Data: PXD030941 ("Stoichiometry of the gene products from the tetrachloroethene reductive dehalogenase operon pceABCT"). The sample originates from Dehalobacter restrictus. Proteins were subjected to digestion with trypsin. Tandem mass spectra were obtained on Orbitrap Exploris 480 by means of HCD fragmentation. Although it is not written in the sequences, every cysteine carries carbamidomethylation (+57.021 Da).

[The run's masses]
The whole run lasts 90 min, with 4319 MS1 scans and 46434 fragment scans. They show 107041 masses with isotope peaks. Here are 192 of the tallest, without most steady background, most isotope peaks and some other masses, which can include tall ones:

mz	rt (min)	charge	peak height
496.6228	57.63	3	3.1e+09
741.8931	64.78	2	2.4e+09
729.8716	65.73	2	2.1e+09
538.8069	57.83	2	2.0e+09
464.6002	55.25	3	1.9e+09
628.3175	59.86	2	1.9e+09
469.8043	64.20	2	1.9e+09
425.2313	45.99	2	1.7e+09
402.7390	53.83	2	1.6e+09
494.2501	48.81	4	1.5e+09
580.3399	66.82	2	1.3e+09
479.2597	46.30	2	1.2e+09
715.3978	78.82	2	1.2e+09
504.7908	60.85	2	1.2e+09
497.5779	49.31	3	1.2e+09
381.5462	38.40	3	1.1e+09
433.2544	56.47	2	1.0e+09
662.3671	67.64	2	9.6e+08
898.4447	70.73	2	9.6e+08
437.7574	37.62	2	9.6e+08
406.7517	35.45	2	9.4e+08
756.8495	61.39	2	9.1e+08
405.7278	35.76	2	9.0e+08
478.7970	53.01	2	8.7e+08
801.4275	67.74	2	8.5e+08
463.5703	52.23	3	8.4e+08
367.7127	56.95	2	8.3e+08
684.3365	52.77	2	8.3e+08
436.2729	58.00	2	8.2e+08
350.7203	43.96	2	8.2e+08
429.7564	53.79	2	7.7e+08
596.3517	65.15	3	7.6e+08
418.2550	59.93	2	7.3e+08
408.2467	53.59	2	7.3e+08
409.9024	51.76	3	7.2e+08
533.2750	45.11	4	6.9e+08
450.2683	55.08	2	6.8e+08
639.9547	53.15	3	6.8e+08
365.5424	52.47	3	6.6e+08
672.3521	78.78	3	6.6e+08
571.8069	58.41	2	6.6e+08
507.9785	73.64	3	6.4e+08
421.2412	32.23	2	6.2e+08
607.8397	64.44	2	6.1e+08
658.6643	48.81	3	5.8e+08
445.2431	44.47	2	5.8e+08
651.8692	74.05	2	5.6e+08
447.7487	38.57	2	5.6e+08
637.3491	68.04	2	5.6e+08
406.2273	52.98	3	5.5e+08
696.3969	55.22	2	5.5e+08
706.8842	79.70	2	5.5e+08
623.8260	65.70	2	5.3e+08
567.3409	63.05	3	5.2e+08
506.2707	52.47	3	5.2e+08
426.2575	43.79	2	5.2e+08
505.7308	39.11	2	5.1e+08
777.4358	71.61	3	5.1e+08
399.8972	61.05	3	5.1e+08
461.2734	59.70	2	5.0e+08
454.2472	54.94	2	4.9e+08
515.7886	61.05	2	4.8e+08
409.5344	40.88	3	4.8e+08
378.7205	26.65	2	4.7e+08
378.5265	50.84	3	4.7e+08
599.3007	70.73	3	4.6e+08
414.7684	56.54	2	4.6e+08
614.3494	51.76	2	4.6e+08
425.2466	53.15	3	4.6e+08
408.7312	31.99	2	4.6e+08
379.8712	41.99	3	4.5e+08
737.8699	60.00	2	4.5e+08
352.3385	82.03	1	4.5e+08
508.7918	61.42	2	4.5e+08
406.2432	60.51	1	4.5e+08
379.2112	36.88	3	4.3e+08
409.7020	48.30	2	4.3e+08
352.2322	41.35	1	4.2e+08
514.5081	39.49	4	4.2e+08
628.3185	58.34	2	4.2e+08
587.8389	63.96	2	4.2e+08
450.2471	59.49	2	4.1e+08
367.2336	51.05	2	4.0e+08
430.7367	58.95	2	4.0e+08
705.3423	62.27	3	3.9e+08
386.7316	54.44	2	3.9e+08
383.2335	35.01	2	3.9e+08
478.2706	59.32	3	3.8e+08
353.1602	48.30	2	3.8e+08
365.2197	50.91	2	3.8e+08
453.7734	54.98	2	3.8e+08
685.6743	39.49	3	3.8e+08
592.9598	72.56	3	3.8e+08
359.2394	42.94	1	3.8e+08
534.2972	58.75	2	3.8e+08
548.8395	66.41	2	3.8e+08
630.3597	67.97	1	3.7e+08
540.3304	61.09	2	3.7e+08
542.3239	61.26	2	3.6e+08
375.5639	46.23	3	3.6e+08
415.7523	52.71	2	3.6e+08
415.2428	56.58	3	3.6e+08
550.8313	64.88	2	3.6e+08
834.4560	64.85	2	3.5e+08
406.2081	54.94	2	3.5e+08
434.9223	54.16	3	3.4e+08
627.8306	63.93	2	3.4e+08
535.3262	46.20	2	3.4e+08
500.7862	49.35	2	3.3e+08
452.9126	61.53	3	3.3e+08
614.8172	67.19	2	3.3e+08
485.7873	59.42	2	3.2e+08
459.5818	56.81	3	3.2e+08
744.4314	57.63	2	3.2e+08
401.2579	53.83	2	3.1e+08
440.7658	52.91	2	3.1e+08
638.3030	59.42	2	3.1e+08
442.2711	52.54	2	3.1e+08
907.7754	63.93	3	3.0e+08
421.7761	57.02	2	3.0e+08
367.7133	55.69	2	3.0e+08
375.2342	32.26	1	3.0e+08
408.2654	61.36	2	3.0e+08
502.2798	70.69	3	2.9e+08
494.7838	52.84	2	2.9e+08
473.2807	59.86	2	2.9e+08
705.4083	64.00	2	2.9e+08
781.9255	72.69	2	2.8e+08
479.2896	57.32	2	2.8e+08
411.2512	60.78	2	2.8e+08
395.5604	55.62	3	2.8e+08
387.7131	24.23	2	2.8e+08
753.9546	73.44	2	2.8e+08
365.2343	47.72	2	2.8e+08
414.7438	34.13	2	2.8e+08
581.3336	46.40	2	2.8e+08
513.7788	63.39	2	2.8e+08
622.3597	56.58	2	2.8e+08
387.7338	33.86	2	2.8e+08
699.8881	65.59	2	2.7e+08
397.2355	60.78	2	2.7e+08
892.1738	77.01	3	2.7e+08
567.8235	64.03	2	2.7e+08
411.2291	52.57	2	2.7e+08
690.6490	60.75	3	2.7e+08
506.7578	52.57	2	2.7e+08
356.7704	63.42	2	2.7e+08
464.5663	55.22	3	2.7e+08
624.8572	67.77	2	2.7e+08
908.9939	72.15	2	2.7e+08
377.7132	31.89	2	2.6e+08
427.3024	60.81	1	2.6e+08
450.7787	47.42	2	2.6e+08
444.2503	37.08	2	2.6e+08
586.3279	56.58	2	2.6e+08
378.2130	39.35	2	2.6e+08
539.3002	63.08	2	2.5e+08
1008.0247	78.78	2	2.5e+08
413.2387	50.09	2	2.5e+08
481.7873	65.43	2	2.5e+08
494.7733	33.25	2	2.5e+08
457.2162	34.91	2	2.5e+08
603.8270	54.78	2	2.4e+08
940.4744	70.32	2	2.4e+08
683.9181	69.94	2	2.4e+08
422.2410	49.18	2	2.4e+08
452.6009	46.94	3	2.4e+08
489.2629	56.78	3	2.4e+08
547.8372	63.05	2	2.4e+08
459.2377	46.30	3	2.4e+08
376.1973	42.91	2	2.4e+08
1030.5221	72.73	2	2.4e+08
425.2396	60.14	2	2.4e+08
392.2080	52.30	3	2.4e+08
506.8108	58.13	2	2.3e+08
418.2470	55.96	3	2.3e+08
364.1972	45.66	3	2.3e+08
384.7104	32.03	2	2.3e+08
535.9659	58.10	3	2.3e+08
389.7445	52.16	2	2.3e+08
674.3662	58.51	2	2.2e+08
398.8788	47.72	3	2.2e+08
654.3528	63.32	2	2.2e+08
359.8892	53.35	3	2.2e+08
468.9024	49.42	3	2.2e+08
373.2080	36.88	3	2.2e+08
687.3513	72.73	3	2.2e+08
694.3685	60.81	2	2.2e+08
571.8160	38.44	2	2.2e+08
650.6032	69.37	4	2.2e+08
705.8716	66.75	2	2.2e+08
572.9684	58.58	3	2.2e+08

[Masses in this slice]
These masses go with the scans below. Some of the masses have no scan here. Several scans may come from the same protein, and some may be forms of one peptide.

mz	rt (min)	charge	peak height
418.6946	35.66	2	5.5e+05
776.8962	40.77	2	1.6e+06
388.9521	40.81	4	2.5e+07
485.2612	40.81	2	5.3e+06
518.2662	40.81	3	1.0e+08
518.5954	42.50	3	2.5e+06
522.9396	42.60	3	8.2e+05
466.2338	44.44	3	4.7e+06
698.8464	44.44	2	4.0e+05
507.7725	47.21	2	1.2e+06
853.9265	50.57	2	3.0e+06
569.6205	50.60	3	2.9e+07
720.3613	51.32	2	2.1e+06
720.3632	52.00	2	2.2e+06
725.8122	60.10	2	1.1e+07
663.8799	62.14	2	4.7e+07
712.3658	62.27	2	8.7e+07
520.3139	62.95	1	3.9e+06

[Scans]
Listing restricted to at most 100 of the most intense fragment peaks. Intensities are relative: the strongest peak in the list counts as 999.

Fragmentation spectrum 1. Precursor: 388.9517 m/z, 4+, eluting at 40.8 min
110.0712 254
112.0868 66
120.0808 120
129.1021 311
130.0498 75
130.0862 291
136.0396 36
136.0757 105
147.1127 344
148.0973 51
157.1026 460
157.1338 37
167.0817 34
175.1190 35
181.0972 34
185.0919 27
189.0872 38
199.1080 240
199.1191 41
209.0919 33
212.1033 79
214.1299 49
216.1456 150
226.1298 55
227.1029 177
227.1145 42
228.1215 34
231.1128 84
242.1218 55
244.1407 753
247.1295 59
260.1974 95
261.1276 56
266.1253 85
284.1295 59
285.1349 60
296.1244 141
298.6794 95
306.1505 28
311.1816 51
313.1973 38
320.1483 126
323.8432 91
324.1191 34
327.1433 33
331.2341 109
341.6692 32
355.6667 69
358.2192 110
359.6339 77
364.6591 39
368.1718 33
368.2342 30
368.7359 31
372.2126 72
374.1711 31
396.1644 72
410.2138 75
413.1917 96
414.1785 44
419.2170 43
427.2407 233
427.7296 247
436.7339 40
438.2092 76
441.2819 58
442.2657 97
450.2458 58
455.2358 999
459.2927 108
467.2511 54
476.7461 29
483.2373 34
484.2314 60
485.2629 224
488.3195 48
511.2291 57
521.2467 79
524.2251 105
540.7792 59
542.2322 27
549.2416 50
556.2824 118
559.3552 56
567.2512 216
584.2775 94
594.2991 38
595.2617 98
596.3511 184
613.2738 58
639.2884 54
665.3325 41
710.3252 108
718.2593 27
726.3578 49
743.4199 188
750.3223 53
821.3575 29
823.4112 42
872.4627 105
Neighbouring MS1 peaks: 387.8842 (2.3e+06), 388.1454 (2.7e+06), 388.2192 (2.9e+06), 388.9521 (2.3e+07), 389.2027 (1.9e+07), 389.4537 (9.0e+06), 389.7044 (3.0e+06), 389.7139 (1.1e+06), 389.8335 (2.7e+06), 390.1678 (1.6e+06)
Explained peaks: 147.11 (y1 +K); 260.20 (y2 +L); 331.23 (y3 +A); 459.29 (y4 +Q); 596.35 (y5 +H); 298.68 (y5(2+)); 743.42 (y6 +F); 372.21 (y6(2+)); 872.46 (y7 +E); 436.73 (y7(2+)); 485.26 (y8(2+) +P); 323.84 (y8(3+)); 244.14 (b2 +RS); 455.24 (b4 +PN); 228.12 (b4(2+)); 584.28 (b5 +E); 129.10 (y1-H2O); 130.09 (y1-NH3); 441.28 (y4-H2O); 442.27 (y4-NH3); 427.73 (y7-H2O(2+)); 476.75 (y8-NH3(2+)); 540.78 (y9-H2O(2+)); 226.13 (b2-H2O); 227.11 (b2-NH3); 438.21 (b4-NH3); 567.25 (b5-NH3); 284.13 (b5-NH3(2+)); 216.15 (a2); 313.20 (a3); 427.24 (a4); 556.28 (a5); 167.08 (int(SP-H2O)); 185.09 (int(SP)); 199.11 (int(EP-CO)); 209.09 (int(EP-H2O)); 212.10 (int(PN)); 227.10 (int(EP)); 266.13 (int(HQ)); 285.13 (int(FH)); 374.17 (int(PEF)); 396.16 (int(EFH-H2O)); 413.19 (int(FHQ)); 414.18 (int(EFH)); 450.25 (int(HQAL)); 484.23 (int(FHQA)); 511.23 (int(PEFH)); 542.23 (int(EFHQ)); 639.29 (int(PEFHQ)); 710.33 (int(PEFHQA)); 110.07 (imm(H)); 112.09 (imm(R-NH3)); 120.08 (imm(F))
Leading candidate: RSPNEPEFHQALK, 99%
Source protein: Glutamate dehydrogenase (GQ588_12140, A0A857DL77)

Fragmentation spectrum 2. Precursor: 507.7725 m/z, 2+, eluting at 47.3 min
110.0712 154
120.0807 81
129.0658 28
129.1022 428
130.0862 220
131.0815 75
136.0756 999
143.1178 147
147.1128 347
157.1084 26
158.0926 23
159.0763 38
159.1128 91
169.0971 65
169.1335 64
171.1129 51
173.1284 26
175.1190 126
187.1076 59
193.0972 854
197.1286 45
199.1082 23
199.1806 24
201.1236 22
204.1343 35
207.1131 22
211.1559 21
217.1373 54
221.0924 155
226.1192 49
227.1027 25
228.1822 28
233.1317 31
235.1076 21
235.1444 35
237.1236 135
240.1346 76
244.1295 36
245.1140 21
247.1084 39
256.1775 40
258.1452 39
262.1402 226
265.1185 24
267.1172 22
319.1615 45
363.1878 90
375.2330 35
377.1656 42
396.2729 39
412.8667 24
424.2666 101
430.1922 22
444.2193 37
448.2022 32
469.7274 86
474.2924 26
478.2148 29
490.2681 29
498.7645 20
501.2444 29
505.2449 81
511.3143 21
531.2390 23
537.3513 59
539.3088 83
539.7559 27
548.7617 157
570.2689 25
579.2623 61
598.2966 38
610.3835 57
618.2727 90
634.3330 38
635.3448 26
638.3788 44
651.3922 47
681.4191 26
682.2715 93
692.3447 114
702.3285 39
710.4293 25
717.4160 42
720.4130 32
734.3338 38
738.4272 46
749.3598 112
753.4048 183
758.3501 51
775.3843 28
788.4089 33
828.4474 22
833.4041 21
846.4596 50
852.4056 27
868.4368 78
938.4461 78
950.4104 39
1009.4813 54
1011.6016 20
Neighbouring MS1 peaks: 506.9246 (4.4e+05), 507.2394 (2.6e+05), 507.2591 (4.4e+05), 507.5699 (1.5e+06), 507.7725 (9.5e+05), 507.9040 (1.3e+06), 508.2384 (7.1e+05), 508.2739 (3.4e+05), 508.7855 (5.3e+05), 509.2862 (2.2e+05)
Explained peaks: 147.11 (y1 +K); 262.14 (y2 +D); 377.17 (y3 +D); 256.18 (b2 +RV); 539.31 (b4 +PW); 638.38 (b5 +V); 753.40 (b6 +D); 868.44 (b7 +D); 129.10 (y1-H2O); 130.09 (y1-NH3); 244.13 (y2-H2O); 245.11 (y2-NH3); 228.18 (a2); 511.31 (a4); 610.38 (a5); 498.76 (p-H2O(2+))
Leading candidate: RVPWVDDK, 98%
Source protein: Glutamate dehydrogenase (GQ588_12140, A0A857DL77)

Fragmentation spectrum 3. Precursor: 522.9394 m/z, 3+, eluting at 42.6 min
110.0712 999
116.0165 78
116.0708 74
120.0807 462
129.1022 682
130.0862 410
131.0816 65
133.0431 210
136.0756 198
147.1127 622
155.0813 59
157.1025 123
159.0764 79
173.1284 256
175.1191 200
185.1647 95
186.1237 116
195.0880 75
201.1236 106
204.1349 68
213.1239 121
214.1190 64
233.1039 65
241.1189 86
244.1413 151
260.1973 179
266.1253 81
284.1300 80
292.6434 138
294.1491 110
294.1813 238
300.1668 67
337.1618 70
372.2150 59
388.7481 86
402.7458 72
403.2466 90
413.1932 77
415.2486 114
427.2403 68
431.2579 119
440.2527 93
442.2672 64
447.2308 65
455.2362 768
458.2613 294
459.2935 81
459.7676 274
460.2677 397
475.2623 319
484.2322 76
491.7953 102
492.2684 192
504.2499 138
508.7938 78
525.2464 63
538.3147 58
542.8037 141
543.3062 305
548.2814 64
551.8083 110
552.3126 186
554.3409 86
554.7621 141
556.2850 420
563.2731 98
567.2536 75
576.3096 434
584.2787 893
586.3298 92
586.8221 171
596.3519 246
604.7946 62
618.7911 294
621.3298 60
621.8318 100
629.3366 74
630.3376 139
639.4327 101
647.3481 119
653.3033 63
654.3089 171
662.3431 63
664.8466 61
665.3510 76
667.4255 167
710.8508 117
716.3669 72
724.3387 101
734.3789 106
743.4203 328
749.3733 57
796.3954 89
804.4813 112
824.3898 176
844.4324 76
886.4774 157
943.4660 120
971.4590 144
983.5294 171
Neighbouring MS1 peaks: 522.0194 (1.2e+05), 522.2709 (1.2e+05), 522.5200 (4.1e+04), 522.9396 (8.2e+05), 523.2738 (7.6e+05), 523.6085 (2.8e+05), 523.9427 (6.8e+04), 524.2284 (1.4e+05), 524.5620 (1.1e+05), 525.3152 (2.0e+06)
Against scan 1, this peptide measures about 14.02 Da heavier. The peaks in common include that scan's b4, b5, y1, y2, y4, y5, y6 and y6(2+). Shifted by that mass, divided by the ion's charge: that scan's y7 to 886.48, y8(2+) to 492.27.
Explained peaks: 147.11 (y1 +K); 260.20 (y2 +L); 459.29 (y4 +QA); 596.35 (y5 +H); 743.42 (y6 +F); 372.22 (y6(2+)); 886.48 (y7 +E[Methyl]); 983.53 (y8 +P); 492.27 (y8(2+)); 662.34 (y11(2+) +PNE); 244.14 (b2 +RS); 455.24 (b4 +PN); 584.28 (b5 +E); 292.64 (b5(2+)); 824.39 (b7 +PE[Methyl]); 971.46 (b8 +F); 554.76 (b9(2+) +H); 618.79 (b10(2+) +Q); 654.31 (b11(2+) +A); 710.85 (b12(2+) +L); 129.10 (y1-H2O); 130.09 (y1-NH3); 442.27 (y4-NH3); 548.28 (y9-NH3(2+)); 567.25 (b5-NH3); 284.13 (b5-NH3(2+)); 427.24 (a4); 556.29 (a5); 796.40 (a7); 943.47 (a8); 213.12 (int(PE[Methyl]-CO)); 241.12 (int(PE[Methyl])); 266.13 (int(HQ)); 337.16 (int(HQA)); 413.19 (int(FHQ)); 484.23 (int(FHQA)); 525.25 (int(PE[Methyl]FH)); 653.30 (int(PE[Methyl]FHQ)); 724.34 (int(PE[Methyl]FHQA)); 110.07 (imm(H)); 120.08 (imm(F))
Leading candidate: RSPNEPE[Methyl]FHQALK, 90%
Source protein: Glutamate dehydrogenase (GQ588_12140, A0A857DL77)

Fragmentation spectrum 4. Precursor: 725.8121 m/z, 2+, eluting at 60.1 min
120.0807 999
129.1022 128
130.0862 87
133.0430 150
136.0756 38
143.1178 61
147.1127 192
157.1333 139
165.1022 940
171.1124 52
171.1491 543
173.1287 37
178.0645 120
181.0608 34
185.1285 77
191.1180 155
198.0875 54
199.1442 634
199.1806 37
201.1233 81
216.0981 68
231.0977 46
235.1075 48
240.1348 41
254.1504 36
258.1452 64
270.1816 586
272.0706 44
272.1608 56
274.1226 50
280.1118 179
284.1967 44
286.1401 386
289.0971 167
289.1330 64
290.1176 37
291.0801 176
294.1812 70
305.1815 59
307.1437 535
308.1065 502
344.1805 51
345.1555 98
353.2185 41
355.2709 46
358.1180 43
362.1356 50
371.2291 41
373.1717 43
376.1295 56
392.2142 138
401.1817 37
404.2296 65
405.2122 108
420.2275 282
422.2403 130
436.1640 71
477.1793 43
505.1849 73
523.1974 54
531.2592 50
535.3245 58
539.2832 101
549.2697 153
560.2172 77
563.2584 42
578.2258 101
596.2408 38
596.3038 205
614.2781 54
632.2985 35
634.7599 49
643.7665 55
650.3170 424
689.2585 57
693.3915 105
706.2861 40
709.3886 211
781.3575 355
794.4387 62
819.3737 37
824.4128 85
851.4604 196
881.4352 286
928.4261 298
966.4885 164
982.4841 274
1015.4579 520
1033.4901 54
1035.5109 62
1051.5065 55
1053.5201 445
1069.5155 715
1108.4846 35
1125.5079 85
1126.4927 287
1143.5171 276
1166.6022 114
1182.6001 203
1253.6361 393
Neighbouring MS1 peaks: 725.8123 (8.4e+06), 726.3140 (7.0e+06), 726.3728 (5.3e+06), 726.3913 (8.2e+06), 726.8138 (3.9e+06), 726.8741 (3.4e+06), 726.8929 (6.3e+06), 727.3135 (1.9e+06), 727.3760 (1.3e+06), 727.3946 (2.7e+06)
Explained peaks: 147.11 (y1 +K); 307.14 (y2 +C); 420.23 (y3 +L); 549.27 (y4 +E); 650.32 (y5 +T); 781.36 (y6 +M); 928.43 (y7 +F); 1015.46 (y8 +S); 1143.52 (y9 +Q); 308.11 (b2 +FC); 436.16 (b3 +Q); 523.20 (b4 +S); 129.10 (y1-H2O); 130.09 (y1-NH3); 289.13 (y2-H2O); 290.12 (y2-NH3); 531.26 (y4-H2O); 1125.51 (y9-H2O); 1126.49 (y9-NH3); 563.26 (y9-H2O(2+)); 643.77 (y10-NH3(2+)); 505.18 (b4-H2O); 280.11 (a2); 344.18 (int(TEL)); 358.12 (int(CQS-H2O)); 362.14 (int(MTE)); 376.13 (int(CQS)); 120.08 (imm(F)); 133.04 (imm(C(cam)))
Leading candidate: FCQSFMTELCK, 99%
Source protein: Glutamate dehydrogenase (GQ588_12140, A0A857DL77)
Likely also present: VVALSTGDLGFSSAK/2 at m/z 726.39, with 199.14 (b2); 270.18 (b3); 305.18 (y3); 392.21 (y4); 539.28 (y5); 596.30 (y6); 709.39 (y7); 824.41 (y8); 881.44 (y9); 982.48 (y10); 1069.52 (y11); 1182.60 (y12); 1253.64 (y13)

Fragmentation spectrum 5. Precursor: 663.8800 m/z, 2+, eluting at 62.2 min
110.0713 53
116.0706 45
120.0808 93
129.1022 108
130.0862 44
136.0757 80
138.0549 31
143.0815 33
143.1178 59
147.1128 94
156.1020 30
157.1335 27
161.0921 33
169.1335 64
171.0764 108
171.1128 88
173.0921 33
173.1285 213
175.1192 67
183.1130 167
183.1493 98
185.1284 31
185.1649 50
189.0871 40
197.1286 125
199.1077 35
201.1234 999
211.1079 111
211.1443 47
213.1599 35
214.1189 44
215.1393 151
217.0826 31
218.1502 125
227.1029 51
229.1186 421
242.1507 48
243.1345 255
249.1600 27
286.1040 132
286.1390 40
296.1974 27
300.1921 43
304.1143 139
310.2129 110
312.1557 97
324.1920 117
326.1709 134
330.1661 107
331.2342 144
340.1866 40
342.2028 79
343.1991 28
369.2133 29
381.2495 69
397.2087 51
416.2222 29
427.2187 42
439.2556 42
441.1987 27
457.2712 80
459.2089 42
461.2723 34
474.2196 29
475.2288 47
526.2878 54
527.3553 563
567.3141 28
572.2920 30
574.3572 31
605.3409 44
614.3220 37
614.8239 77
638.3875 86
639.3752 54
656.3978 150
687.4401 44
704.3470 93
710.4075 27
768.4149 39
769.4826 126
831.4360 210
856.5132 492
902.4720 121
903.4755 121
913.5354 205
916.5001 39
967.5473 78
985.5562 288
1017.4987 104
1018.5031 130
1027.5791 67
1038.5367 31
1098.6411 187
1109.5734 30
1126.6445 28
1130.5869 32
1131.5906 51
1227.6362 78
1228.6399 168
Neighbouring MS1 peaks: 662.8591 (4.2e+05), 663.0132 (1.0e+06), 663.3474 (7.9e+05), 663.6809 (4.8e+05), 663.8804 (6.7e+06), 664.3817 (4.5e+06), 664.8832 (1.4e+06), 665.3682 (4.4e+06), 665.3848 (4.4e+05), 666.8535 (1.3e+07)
Explained peaks: 147.11 (y1 +K); 218.15 (y2 +A); 331.23 (y3 +I); 527.36 (y5 +PV); 656.40 (y6 +E); 769.48 (y7 +L); 856.51 (y8 +S); 985.56 (y9 +E); 1098.64 (y10 +L); 229.12 (b2 +EV); 342.20 (b3 +L); 129.10 (y1-H2O); 130.09 (y1-NH3); 638.39 (y6-H2O); 639.38 (y6-NH3); 967.55 (y9-H2O); 211.11 (b2-H2O); 324.19 (b3-H2O); 201.12 (a2); 157.13 (int(IA-CO)); 169.13 (int(PV-CO)); 185.13 (int(IA)); 185.16 (int(VL-CO)); 189.09 (int(ES-CO)); 197.13 (int(PV)); 199.11 (int(EP-CO)); 213.16 (int(VL)); 215.14 (int(LE-CO)); 217.08 (int(ES)); 227.10 (int(EP)); 243.13 (int(LE)); 310.21 (int(PVI)); 312.16 (int(LES-H2O)); 326.17 (int(EPV)); 330.17 (int(LES)); 340.19 (int(LEP)); 381.25 (int(PVIA)); 427.22 (int(SLEP)); 439.26 (int(LEPV)); 459.21 (int(ESLE))
Leading candidate: EVLESLEPVIAK, 99%
Source protein: Glutamate dehydrogenase (GQ588_12140, A0A857DL77)

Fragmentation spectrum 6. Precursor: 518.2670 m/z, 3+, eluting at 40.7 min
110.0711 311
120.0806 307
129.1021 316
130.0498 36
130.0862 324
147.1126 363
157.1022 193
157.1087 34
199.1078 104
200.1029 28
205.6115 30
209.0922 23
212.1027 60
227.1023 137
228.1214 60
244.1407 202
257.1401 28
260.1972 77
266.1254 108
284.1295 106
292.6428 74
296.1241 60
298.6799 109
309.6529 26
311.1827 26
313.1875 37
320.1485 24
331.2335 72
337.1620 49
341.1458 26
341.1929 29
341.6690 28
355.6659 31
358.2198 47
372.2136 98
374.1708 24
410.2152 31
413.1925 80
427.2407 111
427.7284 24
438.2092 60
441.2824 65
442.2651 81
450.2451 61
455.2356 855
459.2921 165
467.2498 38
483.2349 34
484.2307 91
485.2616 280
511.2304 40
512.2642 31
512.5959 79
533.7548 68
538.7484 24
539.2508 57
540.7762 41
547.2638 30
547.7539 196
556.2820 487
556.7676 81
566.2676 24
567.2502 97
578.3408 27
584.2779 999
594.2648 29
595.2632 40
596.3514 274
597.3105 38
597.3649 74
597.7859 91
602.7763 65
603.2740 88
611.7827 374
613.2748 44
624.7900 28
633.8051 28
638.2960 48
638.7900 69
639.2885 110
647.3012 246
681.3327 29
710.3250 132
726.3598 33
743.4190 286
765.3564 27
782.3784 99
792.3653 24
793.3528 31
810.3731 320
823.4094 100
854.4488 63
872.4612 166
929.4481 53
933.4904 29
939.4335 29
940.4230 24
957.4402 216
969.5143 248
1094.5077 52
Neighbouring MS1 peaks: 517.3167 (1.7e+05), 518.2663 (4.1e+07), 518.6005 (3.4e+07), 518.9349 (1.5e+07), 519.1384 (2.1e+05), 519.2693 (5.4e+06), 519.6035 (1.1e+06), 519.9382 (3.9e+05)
Same neutral mass as scan 1, at another charge and at about the same time. Recurring here: that scan's y3, y4, y5, y5(2+), y6, y6(2+), y7 and y8(2+).
Explained peaks: 147.11 (y1 +K); 260.20 (y2 +L); 331.23 (y3 +A); 459.29 (y4 +Q); 596.35 (y5 +H); 298.68 (y5(2+)); 743.42 (y6 +F); 372.21 (y6(2+)); 872.46 (y7 +E); 969.51 (y8 +P); 485.26 (y8(2+)); 244.14 (b2 +RS); 341.19 (b3 +P); 455.24 (b4 +N); 228.12 (b4(2+)); 584.28 (b5 +E); 292.64 (b5(2+)); 681.33 (b6 +P); 810.37 (b7 +E); 957.44 (b8 +F); 1094.51 (b9 +H); 547.75 (b9(2+)); 611.78 (b10(2+) +Q); 647.30 (b11(2+) +A); 129.10 (y1-H2O); 130.09 (y1-NH3); 441.28 (y4-H2O); 442.27 (y4-NH3); 854.45 (y7-H2O); 427.73 (y7-H2O(2+)); 540.78 (y9-H2O(2+)); 438.21 (b4-NH3); 566.27 (b5-H2O); 567.25 (b5-NH3); 284.13 (b5-NH3(2+)); 792.37 (b7-H2O); 793.35 (b7-NH3); 939.43 (b8-H2O); 940.42 (b8-NH3); 538.75 (b9-H2O(2+)); 602.78 (b10-H2O(2+)); 603.27 (b10-NH3(2+)); 638.30 (b11-H2O(2+)); 638.79 (b11-NH3(2+)); 427.24 (a4); 556.28 (a5); 782.38 (a7); 929.45 (a8); 512.26 (p-H2O(3+)); 512.60 (p-NH3(3+)); 199.11 (int(EP-CO)); 200.10 (int(QA)); 209.09 (int(EP-H2O)); 212.10 (int(PN)); 227.10 (int(EP)); 266.13 (int(HQ)); 313.19 (int(QAL)); 337.16 (int(HQA)); 341.15 (int(PNE)); 374.17 (int(PEF)); 413.19 (int(FHQ)); 450.25 (int(HQAL)); 484.23 (int(FHQA)); 511.23 (int(PEFH)); 639.29 (int(PEFHQ)); 710.33 (int(PEFHQA)); 110.07 (imm(H)); 120.08 (imm(F))
Leading candidate: RSPNEPEFHQALK, 99%
Source protein: Glutamate dehydrogenase (GQ588_12140, A0A857DL77)

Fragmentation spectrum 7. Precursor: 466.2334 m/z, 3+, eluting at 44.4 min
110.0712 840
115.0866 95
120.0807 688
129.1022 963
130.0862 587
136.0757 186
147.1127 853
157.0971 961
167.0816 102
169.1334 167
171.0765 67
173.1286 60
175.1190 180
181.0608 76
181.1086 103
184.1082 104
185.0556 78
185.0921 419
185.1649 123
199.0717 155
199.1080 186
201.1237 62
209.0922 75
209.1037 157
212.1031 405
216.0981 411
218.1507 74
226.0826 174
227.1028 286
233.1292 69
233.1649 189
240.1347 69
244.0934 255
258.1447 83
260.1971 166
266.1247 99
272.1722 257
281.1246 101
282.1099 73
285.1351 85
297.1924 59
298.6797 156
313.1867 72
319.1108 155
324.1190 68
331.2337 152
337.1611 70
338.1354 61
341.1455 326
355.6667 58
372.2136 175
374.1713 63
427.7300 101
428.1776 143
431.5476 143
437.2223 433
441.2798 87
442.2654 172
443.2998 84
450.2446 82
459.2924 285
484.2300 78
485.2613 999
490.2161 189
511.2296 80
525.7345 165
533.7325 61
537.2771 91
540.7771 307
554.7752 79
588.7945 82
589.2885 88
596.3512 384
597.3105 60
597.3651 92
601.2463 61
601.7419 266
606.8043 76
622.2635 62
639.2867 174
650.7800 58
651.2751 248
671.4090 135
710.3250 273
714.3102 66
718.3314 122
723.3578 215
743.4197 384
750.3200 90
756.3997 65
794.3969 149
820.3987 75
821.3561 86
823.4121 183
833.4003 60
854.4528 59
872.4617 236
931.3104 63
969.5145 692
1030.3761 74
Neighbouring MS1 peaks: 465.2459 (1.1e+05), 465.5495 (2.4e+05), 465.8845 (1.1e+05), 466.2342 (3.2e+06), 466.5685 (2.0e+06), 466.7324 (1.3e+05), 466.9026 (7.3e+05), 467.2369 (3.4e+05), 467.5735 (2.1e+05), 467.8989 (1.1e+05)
Relative to scan 1, this peptide measures about 156.10 Da lighter. The peaks in common include scan 1's y3, y4, y5, y5(2+), y6, y6(2+), y7 and y8(2+). Moved by the same mass: that scan's b5 to 428.18 (b4 here).
Explained peaks: 147.11 (y1 +K); 260.20 (y2 +L); 331.23 (y3 +A); 459.29 (y4 +Q); 596.35 (y5 +H); 298.68 (y5(2+)); 743.42 (y6 +F); 372.21 (y6(2+)); 872.46 (y7 +E); 969.51 (y8 +P); 485.26 (y8(2+)); 606.80 (y10(2+) +NE); 437.22 (y11(3+) +P); 185.09 (b2 +SP); 428.18 (b4 +NE); 533.73 (b9(2+)); 129.10 (y1-H2O); 130.09 (y1-NH3); 441.28 (y4-H2O); 442.27 (y4-NH3); 854.45 (y7-H2O); 427.73 (y7-H2O(2+)); 540.78 (y9-H2O(2+)); 167.08 (b2-H2O); 281.12 (b3-H2O); 282.11 (b3-NH3); 157.10 (a2); 184.11 (int(PN-CO)); 199.11 (int(EP-CO)); 209.09 (int(EP-H2O)); 212.10 (int(PN)); 216.10 (int(NE-CO)); 226.08 (int(NE-H2O)); 227.10 (int(EP)); 244.09 (int(NE)); 266.12 (int(HQ)); 285.14 (int(FH)); 313.19 (int(QAL)); 337.16 (int(HQA)); 341.15 (int(PNE)); 374.17 (int(PEF)); 450.24 (int(HQAL)); 484.23 (int(FHQA)); 511.23 (int(PEFH)); 639.29 (int(PEFHQ)); 710.33 (int(PEFHQA)); 714.31 (int(PNEPEF)); 110.07 (imm(H)); 120.08 (imm(F))
Leading candidate: SPNEPEFHQALK, 99%
Source protein: Glutamate dehydrogenase (GQ588_12140, A0A857DL77)

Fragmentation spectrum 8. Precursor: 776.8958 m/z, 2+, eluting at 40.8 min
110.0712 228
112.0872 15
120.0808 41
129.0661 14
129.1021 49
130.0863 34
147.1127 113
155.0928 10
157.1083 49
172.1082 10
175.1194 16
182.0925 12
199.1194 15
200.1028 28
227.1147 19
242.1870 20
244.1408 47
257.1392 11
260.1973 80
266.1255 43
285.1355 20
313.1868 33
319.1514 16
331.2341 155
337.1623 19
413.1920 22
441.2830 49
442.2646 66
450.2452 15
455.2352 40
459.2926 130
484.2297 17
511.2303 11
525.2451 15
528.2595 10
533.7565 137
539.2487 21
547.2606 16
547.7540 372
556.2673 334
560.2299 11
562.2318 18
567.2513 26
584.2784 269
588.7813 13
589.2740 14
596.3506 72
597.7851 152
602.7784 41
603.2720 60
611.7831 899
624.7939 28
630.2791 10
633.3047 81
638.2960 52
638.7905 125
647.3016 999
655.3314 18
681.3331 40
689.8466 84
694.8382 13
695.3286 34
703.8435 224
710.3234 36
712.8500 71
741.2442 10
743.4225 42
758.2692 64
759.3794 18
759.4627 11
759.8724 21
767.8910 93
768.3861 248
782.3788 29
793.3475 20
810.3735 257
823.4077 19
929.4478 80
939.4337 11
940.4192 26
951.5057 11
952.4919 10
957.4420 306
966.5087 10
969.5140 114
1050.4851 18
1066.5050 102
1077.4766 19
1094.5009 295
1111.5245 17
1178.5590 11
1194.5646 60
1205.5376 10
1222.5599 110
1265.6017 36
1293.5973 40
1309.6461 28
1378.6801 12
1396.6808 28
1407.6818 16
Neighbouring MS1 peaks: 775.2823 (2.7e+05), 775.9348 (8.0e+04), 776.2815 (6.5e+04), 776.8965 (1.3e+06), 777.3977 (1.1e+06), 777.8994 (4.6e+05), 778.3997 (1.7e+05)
Same neutral mass as scan 1, in a different charge state and at about the same time. Recurring here: scan 1's b4, b5, y1, y2, y3, y4, y5 and y6.
Explained peaks: 147.11 (y1 +K); 260.20 (y2 +L); 331.23 (y3 +A); 459.29 (y4 +Q); 596.35 (y5 +H); 743.42 (y6 +F); 969.51 (y8 +PE); 1309.65 (y11 +PNE); 655.33 (y11(2+)); 1396.68 (y12 +S); 244.14 (b2 +RS); 455.24 (b4 +PN); 584.28 (b5 +E); 681.33 (b6 +P); 810.37 (b7 +E); 957.44 (b8 +F); 1094.50 (b9 +H); 547.75 (b9(2+)); 1222.56 (b10 +Q); 611.78 (b10(2+)); 1293.60 (b11 +A); 647.30 (b11(2+)); 703.84 (b12(2+) +L); 129.10 (y1-H2O); 130.09 (y1-NH3); 242.19 (y2-H2O); 441.28 (y4-H2O); 442.26 (y4-NH3); 951.51 (y8-H2O); 952.49 (y8-NH3); 1378.68 (y12-H2O); 689.85 (y12-H2O(2+)); 227.11 (b2-NH3); 567.25 (b5-NH3); 793.35 (b7-NH3); 939.43 (b8-H2O); 940.42 (b8-NH3); 1077.48 (b9-NH3); 1205.54 (b10-NH3); 602.78 (b10-H2O(2+)); 603.27 (b10-NH3(2+)); 638.30 (b11-H2O(2+)); 638.79 (b11-NH3(2+)); 694.84 (b12-H2O(2+)); 695.33 (b12-NH3(2+)); 782.38 (a7); 929.45 (a8); 1066.51 (a9); 1194.56 (a10); 1265.60 (a11); 767.89 (p-H2O(2+)); 768.39 (p-NH3(2+)); 172.11 (int(QA-CO)); 200.10 (int(QA)); 257.14 (int(FH-CO)); 266.13 (int(HQ)); 285.14 (int(FH)); 313.19 (int(QAL)); 337.16 (int(HQA)); 413.19 (int(FHQ)); 450.25 (int(HQAL)); 484.23 (int(FHQA)); 511.23 (int(PEFH)); 710.32 (int(PEFHQA)); 110.07 (imm(H)); 112.09 (imm(R-NH3)); 120.08 (imm(F))
Leading candidate: RSPNEPEFHQALK, 99%
Source protein: Glutamate dehydrogenase (GQ588_12140, A0A857DL77)

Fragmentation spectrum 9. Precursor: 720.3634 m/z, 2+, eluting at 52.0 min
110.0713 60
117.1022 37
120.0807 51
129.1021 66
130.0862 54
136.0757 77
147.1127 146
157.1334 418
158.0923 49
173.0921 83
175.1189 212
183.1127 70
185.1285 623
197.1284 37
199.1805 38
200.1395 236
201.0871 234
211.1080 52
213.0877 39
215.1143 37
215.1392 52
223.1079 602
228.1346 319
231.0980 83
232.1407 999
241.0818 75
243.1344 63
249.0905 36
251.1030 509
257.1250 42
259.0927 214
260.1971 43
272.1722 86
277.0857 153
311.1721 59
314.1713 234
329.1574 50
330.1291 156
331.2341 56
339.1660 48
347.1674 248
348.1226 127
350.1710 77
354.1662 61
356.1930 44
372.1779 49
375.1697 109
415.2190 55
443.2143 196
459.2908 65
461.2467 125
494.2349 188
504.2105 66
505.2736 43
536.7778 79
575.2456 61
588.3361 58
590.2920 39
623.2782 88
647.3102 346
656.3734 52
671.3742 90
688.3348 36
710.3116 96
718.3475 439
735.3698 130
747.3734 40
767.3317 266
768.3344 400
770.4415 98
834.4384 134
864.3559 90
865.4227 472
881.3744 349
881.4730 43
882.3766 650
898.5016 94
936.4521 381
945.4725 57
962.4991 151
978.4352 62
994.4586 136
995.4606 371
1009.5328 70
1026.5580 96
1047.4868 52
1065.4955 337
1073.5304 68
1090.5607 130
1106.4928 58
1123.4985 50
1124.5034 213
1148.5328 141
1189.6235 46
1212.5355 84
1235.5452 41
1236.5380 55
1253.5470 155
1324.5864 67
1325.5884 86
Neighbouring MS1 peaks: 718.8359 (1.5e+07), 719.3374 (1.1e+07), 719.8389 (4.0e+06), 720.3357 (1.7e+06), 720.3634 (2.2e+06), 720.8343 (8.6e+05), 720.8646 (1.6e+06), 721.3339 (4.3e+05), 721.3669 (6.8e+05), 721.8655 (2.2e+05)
Explained peaks: 147.11 (y1 +K); 260.20 (y2 +I); 331.23 (y3 +A); 459.29 (y4 +Q); 588.34 (y5 +E); 735.37 (y6 +M[Oxidation]); 834.44 (y7 +V); 962.50 (y8 +Q); 1090.56 (y9 +Q); 1189.62 (y10 +V); 251.10 (b2 +SY); 350.17 (b3 +V); 129.10 (y1-H2O); 130.09 (y1-NH3); 671.37 (y6-CH4SO); 718.35 (y6-NH3); 770.44 (y7-CH4SO); 898.50 (y8-CH4SO); 945.47 (y8-NH3); 1026.56 (y9-CH4SO); 1073.53 (y9-NH3); 536.78 (y9-H2O(2+)); 688.33 (b6-NH3); 223.11 (a2); 136.08 (imm(Y))
Leading candidate: SYVQQVM[Oxidation]EQAIK, 99%
Source protein: Glutamate dehydrogenase (GQ588_12140, A0A857DL77)

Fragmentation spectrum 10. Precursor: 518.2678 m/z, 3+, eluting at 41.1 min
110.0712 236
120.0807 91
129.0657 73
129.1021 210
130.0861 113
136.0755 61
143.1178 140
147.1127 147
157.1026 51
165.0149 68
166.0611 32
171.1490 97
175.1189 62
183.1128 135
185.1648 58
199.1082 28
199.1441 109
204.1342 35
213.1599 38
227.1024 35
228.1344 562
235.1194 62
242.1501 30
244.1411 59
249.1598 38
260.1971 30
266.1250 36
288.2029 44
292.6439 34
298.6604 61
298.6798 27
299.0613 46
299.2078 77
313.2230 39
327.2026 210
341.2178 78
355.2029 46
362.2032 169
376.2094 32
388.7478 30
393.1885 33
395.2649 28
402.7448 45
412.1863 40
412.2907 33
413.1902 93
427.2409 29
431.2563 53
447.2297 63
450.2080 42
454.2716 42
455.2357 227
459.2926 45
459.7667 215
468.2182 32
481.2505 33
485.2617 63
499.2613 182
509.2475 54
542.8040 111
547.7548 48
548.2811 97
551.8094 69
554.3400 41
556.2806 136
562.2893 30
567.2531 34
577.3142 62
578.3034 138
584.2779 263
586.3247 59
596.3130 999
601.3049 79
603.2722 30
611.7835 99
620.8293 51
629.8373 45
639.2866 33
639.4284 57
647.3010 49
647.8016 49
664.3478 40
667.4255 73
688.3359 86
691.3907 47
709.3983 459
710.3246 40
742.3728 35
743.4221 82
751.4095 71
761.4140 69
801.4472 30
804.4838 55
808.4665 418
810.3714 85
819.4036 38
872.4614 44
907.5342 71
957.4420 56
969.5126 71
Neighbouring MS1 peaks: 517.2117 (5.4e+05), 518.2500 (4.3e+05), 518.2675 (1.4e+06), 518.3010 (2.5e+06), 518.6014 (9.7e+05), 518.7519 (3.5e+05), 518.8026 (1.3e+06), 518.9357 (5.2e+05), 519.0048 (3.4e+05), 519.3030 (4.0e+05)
Same precursor as scan 6 and at about the same time. Recurring here: scan 6's y1, y2, y4, y5(2+), y6, y7, y8 and y8(2+).
Explained peaks: 147.11 (y1 +K); 260.20 (y2 +L); 459.29 (y4 +QA); 298.68 (y5(2+) +H); 743.42 (y6 +F); 872.46 (y7 +E); 969.51 (y8 +P); 485.26 (y8(2+)); 244.14 (b2 +RS); 455.24 (b4 +PN); 584.28 (b5 +E); 292.64 (b5(2+)); 810.37 (b7 +PE); 957.44 (b8 +F); 547.75 (b9(2+) +H); 611.78 (b10(2+) +Q); 647.30 (b11(2+) +A); 129.10 (y1-H2O); 130.09 (y1-NH3); 313.22 (y3-H2O); 567.25 (b5-NH3); 603.27 (b10-NH3(2+)); 427.24 (a4); 556.28 (a5); 413.19 (int(FHQ)); 639.29 (int(PEFHQ)); 710.32 (int(PEFHQA)); 110.07 (imm(H)); 120.08 (imm(F)); 647.80 (b11(2+)+i)
Leading candidate: RSPNEPEFHQALK, 99%
Source protein: Glutamate dehydrogenase (GQ588_12140, A0A857DL77)
Likely also present: GAVVLPHGTGK/2 at m/z 518.30, with 129.07 (b2); 204.13 (y2); 228.13 (b3); 327.20 (b4); 362.20 (y4); 499.26 (y5); 596.31 (y6); 709.40 (y7); 808.47 (y8); 907.53 (y9)

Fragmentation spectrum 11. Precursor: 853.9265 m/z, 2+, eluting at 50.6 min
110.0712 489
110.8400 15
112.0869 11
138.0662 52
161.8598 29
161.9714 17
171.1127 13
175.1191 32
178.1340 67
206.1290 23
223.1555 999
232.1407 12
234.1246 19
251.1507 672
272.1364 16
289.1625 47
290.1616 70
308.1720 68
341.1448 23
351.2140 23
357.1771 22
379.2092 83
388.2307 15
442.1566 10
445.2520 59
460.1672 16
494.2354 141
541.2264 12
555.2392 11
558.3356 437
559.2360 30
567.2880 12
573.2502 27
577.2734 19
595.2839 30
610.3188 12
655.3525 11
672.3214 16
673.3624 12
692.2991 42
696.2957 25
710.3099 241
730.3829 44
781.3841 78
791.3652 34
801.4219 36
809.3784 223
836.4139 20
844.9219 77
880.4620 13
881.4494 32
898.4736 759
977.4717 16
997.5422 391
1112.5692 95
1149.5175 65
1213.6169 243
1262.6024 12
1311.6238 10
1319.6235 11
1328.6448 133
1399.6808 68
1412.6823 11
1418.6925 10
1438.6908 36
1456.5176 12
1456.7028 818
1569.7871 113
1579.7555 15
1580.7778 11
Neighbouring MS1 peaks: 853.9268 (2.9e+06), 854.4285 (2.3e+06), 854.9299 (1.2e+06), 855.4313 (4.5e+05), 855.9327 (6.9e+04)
Explained peaks: 175.12 (y1 +R); 232.14 (y2 +G); 289.16 (y3 +G); 388.23 (y4 +V); 445.25 (y5 +G); 558.34 (y6 +I); 673.36 (y7 +D); 730.38 (y8 +G); 801.42 (y9 +A); 898.47 (y10 +P); 997.54 (y11 +V); 1112.57 (y12 +D); 1213.62 (y13 +T); 1328.64 (y14 +D); 1399.68 (y15 +A); 1456.70 (y16 +G); 1569.79 (y17 +I); 251.15 (b2 +HI); 308.17 (b3 +G); 379.21 (b4 +A); 494.24 (b5 +D); 595.28 (b6 +T); 710.31 (b7 +D); 809.38 (b8 +V); 977.47 (b10 +PA); 1149.52 (b12 +GD); 1262.60 (b13 +I); 1319.62 (b14 +G); 1418.69 (b15 +V); 272.14 (y3-NH3); 655.35 (y7-H2O); 880.46 (y10-H2O); 881.45 (y10-NH3); 1311.62 (y14-NH3); 1438.69 (y16-H2O); 290.16 (b3-H2O); 577.27 (b6-H2O); 692.30 (b7-H2O); 791.37 (b8-H2O); 223.16 (a2); 351.21 (a4); 567.29 (a6); 781.38 (a8); 844.92 (p-H2O(2+)); 171.11 (int(IG)); 341.14 (int(PAGD)); 357.18 (int(IGAD)); 110.07 (imm(H)); 112.09 (imm(R-NH3))
Leading candidate: HIGADTDVPAGDIGVGGR, 99%
Source protein: Glutamate dehydrogenase (GQ588_12140, A0A857DL77)

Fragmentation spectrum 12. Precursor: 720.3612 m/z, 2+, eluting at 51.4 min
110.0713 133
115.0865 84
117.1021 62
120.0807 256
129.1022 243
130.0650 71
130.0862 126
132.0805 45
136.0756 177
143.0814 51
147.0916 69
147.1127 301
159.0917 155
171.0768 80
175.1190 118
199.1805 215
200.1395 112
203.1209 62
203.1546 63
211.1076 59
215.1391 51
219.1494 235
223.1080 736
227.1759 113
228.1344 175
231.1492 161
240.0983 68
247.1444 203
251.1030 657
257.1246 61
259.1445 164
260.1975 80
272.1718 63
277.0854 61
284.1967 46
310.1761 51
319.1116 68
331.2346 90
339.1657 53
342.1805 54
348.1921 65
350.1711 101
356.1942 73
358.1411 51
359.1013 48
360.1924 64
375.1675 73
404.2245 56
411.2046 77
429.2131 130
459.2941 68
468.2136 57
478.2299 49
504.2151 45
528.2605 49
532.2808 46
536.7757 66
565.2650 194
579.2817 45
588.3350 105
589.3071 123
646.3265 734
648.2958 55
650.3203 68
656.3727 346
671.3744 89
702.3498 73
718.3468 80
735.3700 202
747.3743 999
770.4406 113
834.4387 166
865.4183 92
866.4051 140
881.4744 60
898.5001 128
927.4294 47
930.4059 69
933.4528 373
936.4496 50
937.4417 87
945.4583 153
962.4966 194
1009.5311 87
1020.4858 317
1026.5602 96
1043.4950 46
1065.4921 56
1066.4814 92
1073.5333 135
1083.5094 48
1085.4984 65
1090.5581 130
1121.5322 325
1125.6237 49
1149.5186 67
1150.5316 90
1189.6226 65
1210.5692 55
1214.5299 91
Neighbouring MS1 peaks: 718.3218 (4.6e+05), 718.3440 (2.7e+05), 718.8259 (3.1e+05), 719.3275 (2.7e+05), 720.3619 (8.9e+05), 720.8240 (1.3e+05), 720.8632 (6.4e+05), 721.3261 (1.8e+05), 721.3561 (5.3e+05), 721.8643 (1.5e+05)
The same precursor as scan 9. Recurring here: scan 9's y3, y4, y5, y6, y7, y8, y9 and y10.
Explained peaks: 147.11 (y1 +K); 260.20 (y2 +I); 331.23 (y3 +A); 459.29 (y4 +Q); 588.34 (y5 +E); 735.37 (y6 +M[Oxidation]); 834.44 (y7 +V); 962.50 (y8 +Q); 1090.56 (y9 +Q); 1189.62 (y10 +V); 251.10 (b2 +SY); 350.17 (b3 +V); 478.23 (b4 +Q); 129.10 (y1-H2O); 130.09 (y1-NH3); 671.37 (y6-CH4SO); 718.35 (y6-NH3); 770.44 (y7-CH4SO); 898.50 (y8-CH4SO); 1026.56 (y9-CH4SO); 1073.53 (y9-NH3); 536.78 (y9-H2O(2+)); 1125.62 (y10-CH4SO); 223.11 (a2); 356.19 (int(VQQ)); 375.17 (int(QVM[Oxidation])); 504.22 (int(QVM[Oxidation]E)); 136.08 (imm(Y))
Leading candidate: SYVQQVM[Oxidation]EQAIK, 99%
Source protein: Glutamate dehydrogenase (GQ588_12140, A0A857DL77)

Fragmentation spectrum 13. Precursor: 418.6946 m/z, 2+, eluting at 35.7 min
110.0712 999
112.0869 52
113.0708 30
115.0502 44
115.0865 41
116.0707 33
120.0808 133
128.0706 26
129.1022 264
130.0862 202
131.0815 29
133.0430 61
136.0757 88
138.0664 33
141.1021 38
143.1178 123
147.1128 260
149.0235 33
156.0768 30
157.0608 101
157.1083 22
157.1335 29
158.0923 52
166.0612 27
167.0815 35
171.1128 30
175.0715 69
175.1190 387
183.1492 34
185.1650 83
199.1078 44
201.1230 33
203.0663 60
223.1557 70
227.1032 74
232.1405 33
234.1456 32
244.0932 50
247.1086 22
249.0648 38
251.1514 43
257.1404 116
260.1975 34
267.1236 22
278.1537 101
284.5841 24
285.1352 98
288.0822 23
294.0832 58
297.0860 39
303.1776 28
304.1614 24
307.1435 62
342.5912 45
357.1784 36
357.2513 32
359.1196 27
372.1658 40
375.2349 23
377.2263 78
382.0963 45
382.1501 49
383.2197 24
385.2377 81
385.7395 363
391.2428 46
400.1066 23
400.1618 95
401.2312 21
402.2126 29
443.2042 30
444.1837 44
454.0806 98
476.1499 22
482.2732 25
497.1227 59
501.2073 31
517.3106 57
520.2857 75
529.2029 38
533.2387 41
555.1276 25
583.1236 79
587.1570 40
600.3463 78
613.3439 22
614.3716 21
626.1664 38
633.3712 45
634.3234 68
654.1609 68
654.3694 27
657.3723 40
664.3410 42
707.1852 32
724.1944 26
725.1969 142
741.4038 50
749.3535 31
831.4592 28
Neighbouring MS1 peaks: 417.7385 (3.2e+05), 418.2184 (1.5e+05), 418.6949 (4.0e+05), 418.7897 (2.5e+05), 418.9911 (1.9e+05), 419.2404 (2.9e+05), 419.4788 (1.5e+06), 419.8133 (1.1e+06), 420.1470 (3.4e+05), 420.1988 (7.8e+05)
Explained peaks: 147.11 (y1 +K); 278.15 (y2 +M); 391.24 (y3 +I); 520.29 (y4 +E); 634.32 (y5 +N); 749.35 (y6 +D); 203.07 (b2 +SD); 129.10 (y1-H2O); 130.09 (y1-NH3); 175.07 (a2)
Leading candidate: SDNEIMK, 90%
Source protein: Glutamate dehydrogenase (GQ588_12140, A0A857DL77)

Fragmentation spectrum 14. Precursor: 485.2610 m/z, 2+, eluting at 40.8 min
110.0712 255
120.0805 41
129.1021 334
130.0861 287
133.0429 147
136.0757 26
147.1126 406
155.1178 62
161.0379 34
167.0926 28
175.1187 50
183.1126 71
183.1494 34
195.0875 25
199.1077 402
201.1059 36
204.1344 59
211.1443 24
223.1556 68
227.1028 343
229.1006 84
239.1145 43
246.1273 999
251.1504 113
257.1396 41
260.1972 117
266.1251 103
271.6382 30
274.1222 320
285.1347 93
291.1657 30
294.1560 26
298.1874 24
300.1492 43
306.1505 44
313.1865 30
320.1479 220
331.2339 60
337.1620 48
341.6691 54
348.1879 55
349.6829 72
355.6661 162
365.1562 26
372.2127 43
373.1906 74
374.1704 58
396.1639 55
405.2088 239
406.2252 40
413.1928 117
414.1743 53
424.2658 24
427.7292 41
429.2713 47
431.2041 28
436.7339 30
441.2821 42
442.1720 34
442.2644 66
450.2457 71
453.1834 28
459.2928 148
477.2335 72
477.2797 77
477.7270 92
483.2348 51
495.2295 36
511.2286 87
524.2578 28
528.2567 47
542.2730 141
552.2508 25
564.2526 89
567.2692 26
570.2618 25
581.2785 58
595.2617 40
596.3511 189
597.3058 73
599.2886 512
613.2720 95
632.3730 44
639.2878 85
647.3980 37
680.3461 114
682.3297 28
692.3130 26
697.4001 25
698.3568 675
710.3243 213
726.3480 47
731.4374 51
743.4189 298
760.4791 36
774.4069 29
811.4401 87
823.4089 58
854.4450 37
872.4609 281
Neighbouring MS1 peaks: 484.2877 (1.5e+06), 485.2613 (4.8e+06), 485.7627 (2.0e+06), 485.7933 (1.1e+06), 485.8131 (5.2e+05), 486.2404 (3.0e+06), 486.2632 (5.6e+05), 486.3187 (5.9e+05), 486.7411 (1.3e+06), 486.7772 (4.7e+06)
Relative to scan 7, the neutral mass is about 427.17 Da lighter. The peaks in common include scan 7's y1, y2, y3, y4, y5, y6, y6(2+) and y7. Shifted by that mass, divided by the ion's charge: scan 7's b9(2+) to 320.15 (b5(2+) here).
Explained peaks: 147.11 (y1 +K); 260.20 (y2 +L); 331.23 (y3 +A); 459.29 (y4 +Q); 596.35 (y5 +H); 743.42 (y6 +F); 372.21 (y6(2+)); 872.46 (y7 +E); 436.73 (y7(2+)); 227.10 (b2 +PE); 374.17 (b3 +F); 511.23 (b4 +H); 639.29 (b5 +Q); 320.15 (b5(2+)); 710.32 (b6 +A); 355.67 (b6(2+)); 823.41 (b7 +L); 129.10 (y1-H2O); 130.09 (y1-NH3); 441.28 (y4-H2O); 442.26 (y4-NH3); 854.45 (y7-H2O); 427.73 (y7-H2O(2+)); 692.31 (b6-H2O); 199.11 (a2); 483.23 (a4); 682.33 (a6); 313.19 (int(QAL)); 337.16 (int(HQA)); 396.16 (int(EFH-H2O)); 413.19 (int(FHQ)); 414.17 (int(EFH)); 450.25 (int(HQAL)); 110.07 (imm(H)); 120.08 (imm(F))
Leading candidate: PEFHQALK, 99%
Source protein: Glutamate dehydrogenase (GQ588_12140, A0A857DL77)

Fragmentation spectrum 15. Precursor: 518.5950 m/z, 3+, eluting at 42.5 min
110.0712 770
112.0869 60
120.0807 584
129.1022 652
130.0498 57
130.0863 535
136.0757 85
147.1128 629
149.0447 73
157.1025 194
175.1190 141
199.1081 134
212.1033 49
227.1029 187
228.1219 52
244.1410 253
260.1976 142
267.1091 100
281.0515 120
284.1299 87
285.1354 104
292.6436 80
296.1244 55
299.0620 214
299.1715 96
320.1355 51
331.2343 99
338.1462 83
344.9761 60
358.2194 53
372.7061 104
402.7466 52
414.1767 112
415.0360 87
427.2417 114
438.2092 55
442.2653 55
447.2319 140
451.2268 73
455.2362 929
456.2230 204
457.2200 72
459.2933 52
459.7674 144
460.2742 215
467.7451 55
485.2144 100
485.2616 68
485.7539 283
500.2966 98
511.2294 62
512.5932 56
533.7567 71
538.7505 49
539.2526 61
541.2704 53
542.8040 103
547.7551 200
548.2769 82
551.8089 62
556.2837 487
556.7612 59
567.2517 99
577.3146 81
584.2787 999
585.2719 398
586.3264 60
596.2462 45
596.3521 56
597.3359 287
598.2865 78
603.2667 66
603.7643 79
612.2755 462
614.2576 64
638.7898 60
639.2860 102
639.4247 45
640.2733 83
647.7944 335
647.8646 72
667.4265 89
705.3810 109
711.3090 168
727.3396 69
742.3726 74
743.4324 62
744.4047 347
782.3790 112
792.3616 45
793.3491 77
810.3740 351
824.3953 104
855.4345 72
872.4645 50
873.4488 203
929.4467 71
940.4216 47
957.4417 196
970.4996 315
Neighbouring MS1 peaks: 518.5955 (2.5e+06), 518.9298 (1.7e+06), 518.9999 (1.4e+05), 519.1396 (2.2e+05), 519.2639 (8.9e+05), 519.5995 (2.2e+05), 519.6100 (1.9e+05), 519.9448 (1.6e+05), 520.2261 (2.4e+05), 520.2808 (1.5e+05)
Compared with scan 10, the neutral mass is about 0.98 Da heavier. Shared peaks include scan 10's b4, b5, b5(2+), b7, b8, b9(2+), y1 and y2. Shifted by that mass, divided by the ion's charge: that scan's b10(2+) to 612.28, b11(2+) to 647.79, y4 to 460.27, y5(2+) to 299.17, y6 to 744.40.
Explained peaks: 147.11 (y1 +K); 260.20 (y2 +L); 331.23 (y3 +A); 460.27 (y4 +Q[Deamidated]); 597.34 (y5 +H); 299.17 (y5(2+)); 744.40 (y6 +F); 372.71 (y6(2+)); 873.45 (y7 +E); 970.50 (y8 +P); 485.75 (y8(2+)); 244.14 (b2 +RS); 455.24 (b4 +PN); 228.12 (b4(2+)); 584.28 (b5 +E); 292.64 (b5(2+)); 810.37 (b7 +PE); 957.44 (b8 +F); 547.76 (b9(2+) +H); 612.28 (b10(2+) +Q[Deamidated]); 647.79 (b11(2+) +A); 129.10 (y1-H2O); 130.09 (y1-NH3); 442.27 (y4-H2O); 855.43 (y7-H2O); 541.27 (y9-H2O(2+)); 598.29 (y10-H2O(2+)); 438.21 (b4-NH3); 567.25 (b5-NH3); 284.13 (b5-NH3(2+)); 792.36 (b7-H2O); 793.35 (b7-NH3); 940.42 (b8-NH3); 538.75 (b9-H2O(2+)); 603.27 (b10-H2O(2+)); 603.76 (b10-NH3(2+)); 638.79 (b11-H2O(2+)); 639.29 (b11-NH3(2+)); 427.24 (a4); 556.28 (a5); 782.38 (a7); 929.45 (a8); 512.59 (p-H2O(3+)); 199.11 (int(EP-CO)); 212.10 (int(PN)); 227.10 (int(EP)); 267.11 (int(HQ[Deamidated])); 285.14 (int(FH)); 338.15 (int(HQ[Deamidated]A)); 414.18 (int(EFH)); 451.23 (int(HQ[Deamidated]AL)); 485.21 (int(FHQ[Deamidated]A)); 511.23 (int(PEFH)); 640.27 (int(PEFHQ[Deamidated])); 711.31 (int(PEFHQ[Deamidated]A)); 110.07 (imm(H)); 112.09 (imm(R-NH3)); 120.08 (imm(F)); 539.25 (b9-H2O(2+)+i)
Leading candidate: RSPNEPEFHQ[Deamidated]ALK, 99%
Source protein: Glutamate dehydrogenase (GQ588_12140, A0A857DL77)

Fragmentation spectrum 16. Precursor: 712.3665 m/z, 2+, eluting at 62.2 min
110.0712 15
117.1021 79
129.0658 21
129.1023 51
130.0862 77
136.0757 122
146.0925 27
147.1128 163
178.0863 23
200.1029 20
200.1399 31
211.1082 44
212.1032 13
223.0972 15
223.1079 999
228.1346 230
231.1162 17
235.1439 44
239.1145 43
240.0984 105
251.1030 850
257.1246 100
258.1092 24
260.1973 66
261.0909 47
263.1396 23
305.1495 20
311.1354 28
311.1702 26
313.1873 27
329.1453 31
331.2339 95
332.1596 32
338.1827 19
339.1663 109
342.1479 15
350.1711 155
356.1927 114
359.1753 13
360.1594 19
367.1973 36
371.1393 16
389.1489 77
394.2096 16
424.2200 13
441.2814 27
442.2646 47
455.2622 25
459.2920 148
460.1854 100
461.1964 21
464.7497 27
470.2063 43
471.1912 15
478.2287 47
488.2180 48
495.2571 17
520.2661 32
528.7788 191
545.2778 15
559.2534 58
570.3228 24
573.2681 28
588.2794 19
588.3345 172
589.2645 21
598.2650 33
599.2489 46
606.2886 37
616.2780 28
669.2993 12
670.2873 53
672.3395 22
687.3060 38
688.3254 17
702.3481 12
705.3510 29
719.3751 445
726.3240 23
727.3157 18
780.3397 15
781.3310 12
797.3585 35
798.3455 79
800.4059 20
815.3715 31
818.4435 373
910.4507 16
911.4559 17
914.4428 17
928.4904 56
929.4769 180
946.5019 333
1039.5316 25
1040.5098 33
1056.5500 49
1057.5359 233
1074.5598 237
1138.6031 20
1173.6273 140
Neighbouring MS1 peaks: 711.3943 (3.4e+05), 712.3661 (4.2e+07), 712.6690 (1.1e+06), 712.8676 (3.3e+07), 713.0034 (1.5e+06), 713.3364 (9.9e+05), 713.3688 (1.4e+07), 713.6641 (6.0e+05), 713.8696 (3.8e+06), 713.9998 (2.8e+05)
Relative to scan 12, this peptide measures about 15.99 Da lighter. The peaks in common include scan 12's b2, b3, b4, y1, y2, y3, y4 and y5. Shifted by that mass: scan 12's y6 to 719.38, y7 to 818.44, y8 to 946.50, y9 to 1074.56, y10 to 1173.63.
Explained peaks: 147.11 (y1 +K); 260.20 (y2 +I); 331.23 (y3 +A); 459.29 (y4 +Q); 588.33 (y5 +E); 719.38 (y6 +M); 818.44 (y7 +V); 946.50 (y8 +Q); 1074.56 (y9 +Q); 1173.63 (y10 +V); 251.10 (b2 +SY); 350.17 (b3 +V); 478.23 (b4 +Q); 606.29 (b5 +Q); 705.35 (b6 +V); 129.10 (y1-H2O); 130.09 (y1-NH3); 441.28 (y4-H2O); 442.26 (y4-NH3); 570.32 (y5-H2O); 702.35 (y6-NH3); 928.49 (y8-H2O); 929.48 (y8-NH3); 464.75 (y8-H2O(2+)); 1056.55 (y9-H2O); 1057.54 (y9-NH3); 528.78 (y9-H2O(2+)); 332.16 (b3-H2O); 588.28 (b5-H2O); 589.26 (b5-NH3); 688.33 (b6-NH3); 223.11 (a2); 200.10 (int(QA)); 200.14 (int(VQ-CO)); 228.13 (int(VQ)); 231.12 (int(VM)); 235.14 (int(YV-CO)); 240.10 (int(EQ-H2O)); 257.12 (int(QQ)); 258.11 (int(EQ)); 261.09 (int(ME)); 263.14 (int(YV)); 311.14 (int(EQA-H2O)); 313.19 (int(QAI)); 329.15 (int(EQA)); 342.15 (int(VME-H2O)); 356.19 (int(VQQ)); 359.18 (int(QVM)); 360.16 (int(VME)); 371.14 (int(MEQ-H2O)); 389.15 (int(MEQ)); 455.26 (int(VQQV)); 460.19 (int(MEQA)); 488.22 (int(QVME)); 136.08 (imm(Y))
Leading candidate: SYVQQVMEQAIK, 99%
Source protein: Glutamate dehydrogenase (GQ588_12140, A0A857DL77)

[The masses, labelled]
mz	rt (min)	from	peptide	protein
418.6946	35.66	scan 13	SDNEIMK	Glutamate dehydrogenase (A0A857DL77)
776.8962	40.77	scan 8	RSPNEPEFHQALK	Glutamate dehydrogenase (A0A857DL77)
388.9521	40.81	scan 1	RSPNEPEFHQALK	Glutamate dehydrogenase (A0A857DL77)
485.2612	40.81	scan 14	PEFHQALK	Glutamate dehydrogenase (A0A857DL77)
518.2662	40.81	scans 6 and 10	RSPNEPEFHQALK	Glutamate dehydrogenase (A0A857DL77)
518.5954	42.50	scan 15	RSPNEPEFHQ[Deamidated]ALK	Glutamate dehydrogenase (A0A857DL77)
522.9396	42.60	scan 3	RSPNEPE[Methyl]FHQALK	Glutamate dehydrogenase (A0A857DL77)
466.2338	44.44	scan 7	SPNEPEFHQALK	Glutamate dehydrogenase (A0A857DL77)
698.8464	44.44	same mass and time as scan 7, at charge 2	SPNEPEFHQALK	Glutamate dehydrogenase (A0A857DL77)
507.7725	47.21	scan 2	RVPWVDDK	Glutamate dehydrogenase (A0A857DL77)
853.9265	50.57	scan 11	HIGADTDVPAGDIGVGGR	Glutamate dehydrogenase (A0A857DL77)
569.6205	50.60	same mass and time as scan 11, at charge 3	HIGADTDVPAGDIGVGGR	Glutamate dehydrogenase (A0A857DL77)
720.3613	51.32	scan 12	SYVQQVM[Oxidation]EQAIK	Glutamate dehydrogenase (A0A857DL77)
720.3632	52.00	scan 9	SYVQQVM[Oxidation]EQAIK	Glutamate dehydrogenase (A0A857DL77)
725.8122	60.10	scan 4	FCQSFMTELCK	Glutamate dehydrogenase (A0A857DL77)
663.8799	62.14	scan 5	EVLESLEPVIAK	Glutamate dehydrogenase (A0A857DL77)
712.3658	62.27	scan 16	SYVQQVMEQAIK	Glutamate dehydrogenase (A0A857DL77)
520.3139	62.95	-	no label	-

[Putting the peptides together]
- Scans 1, 2, 3, 4, 5, 6, 7, 8, 9, 10, 11, 12, 13, 14, 15 and 16: 9 peptides of Glutamate dehydrogenase (GQ588_12140, A0A857DL77). These scans cover residues 2-38, 61-68 and 136-171 of its 444 residues.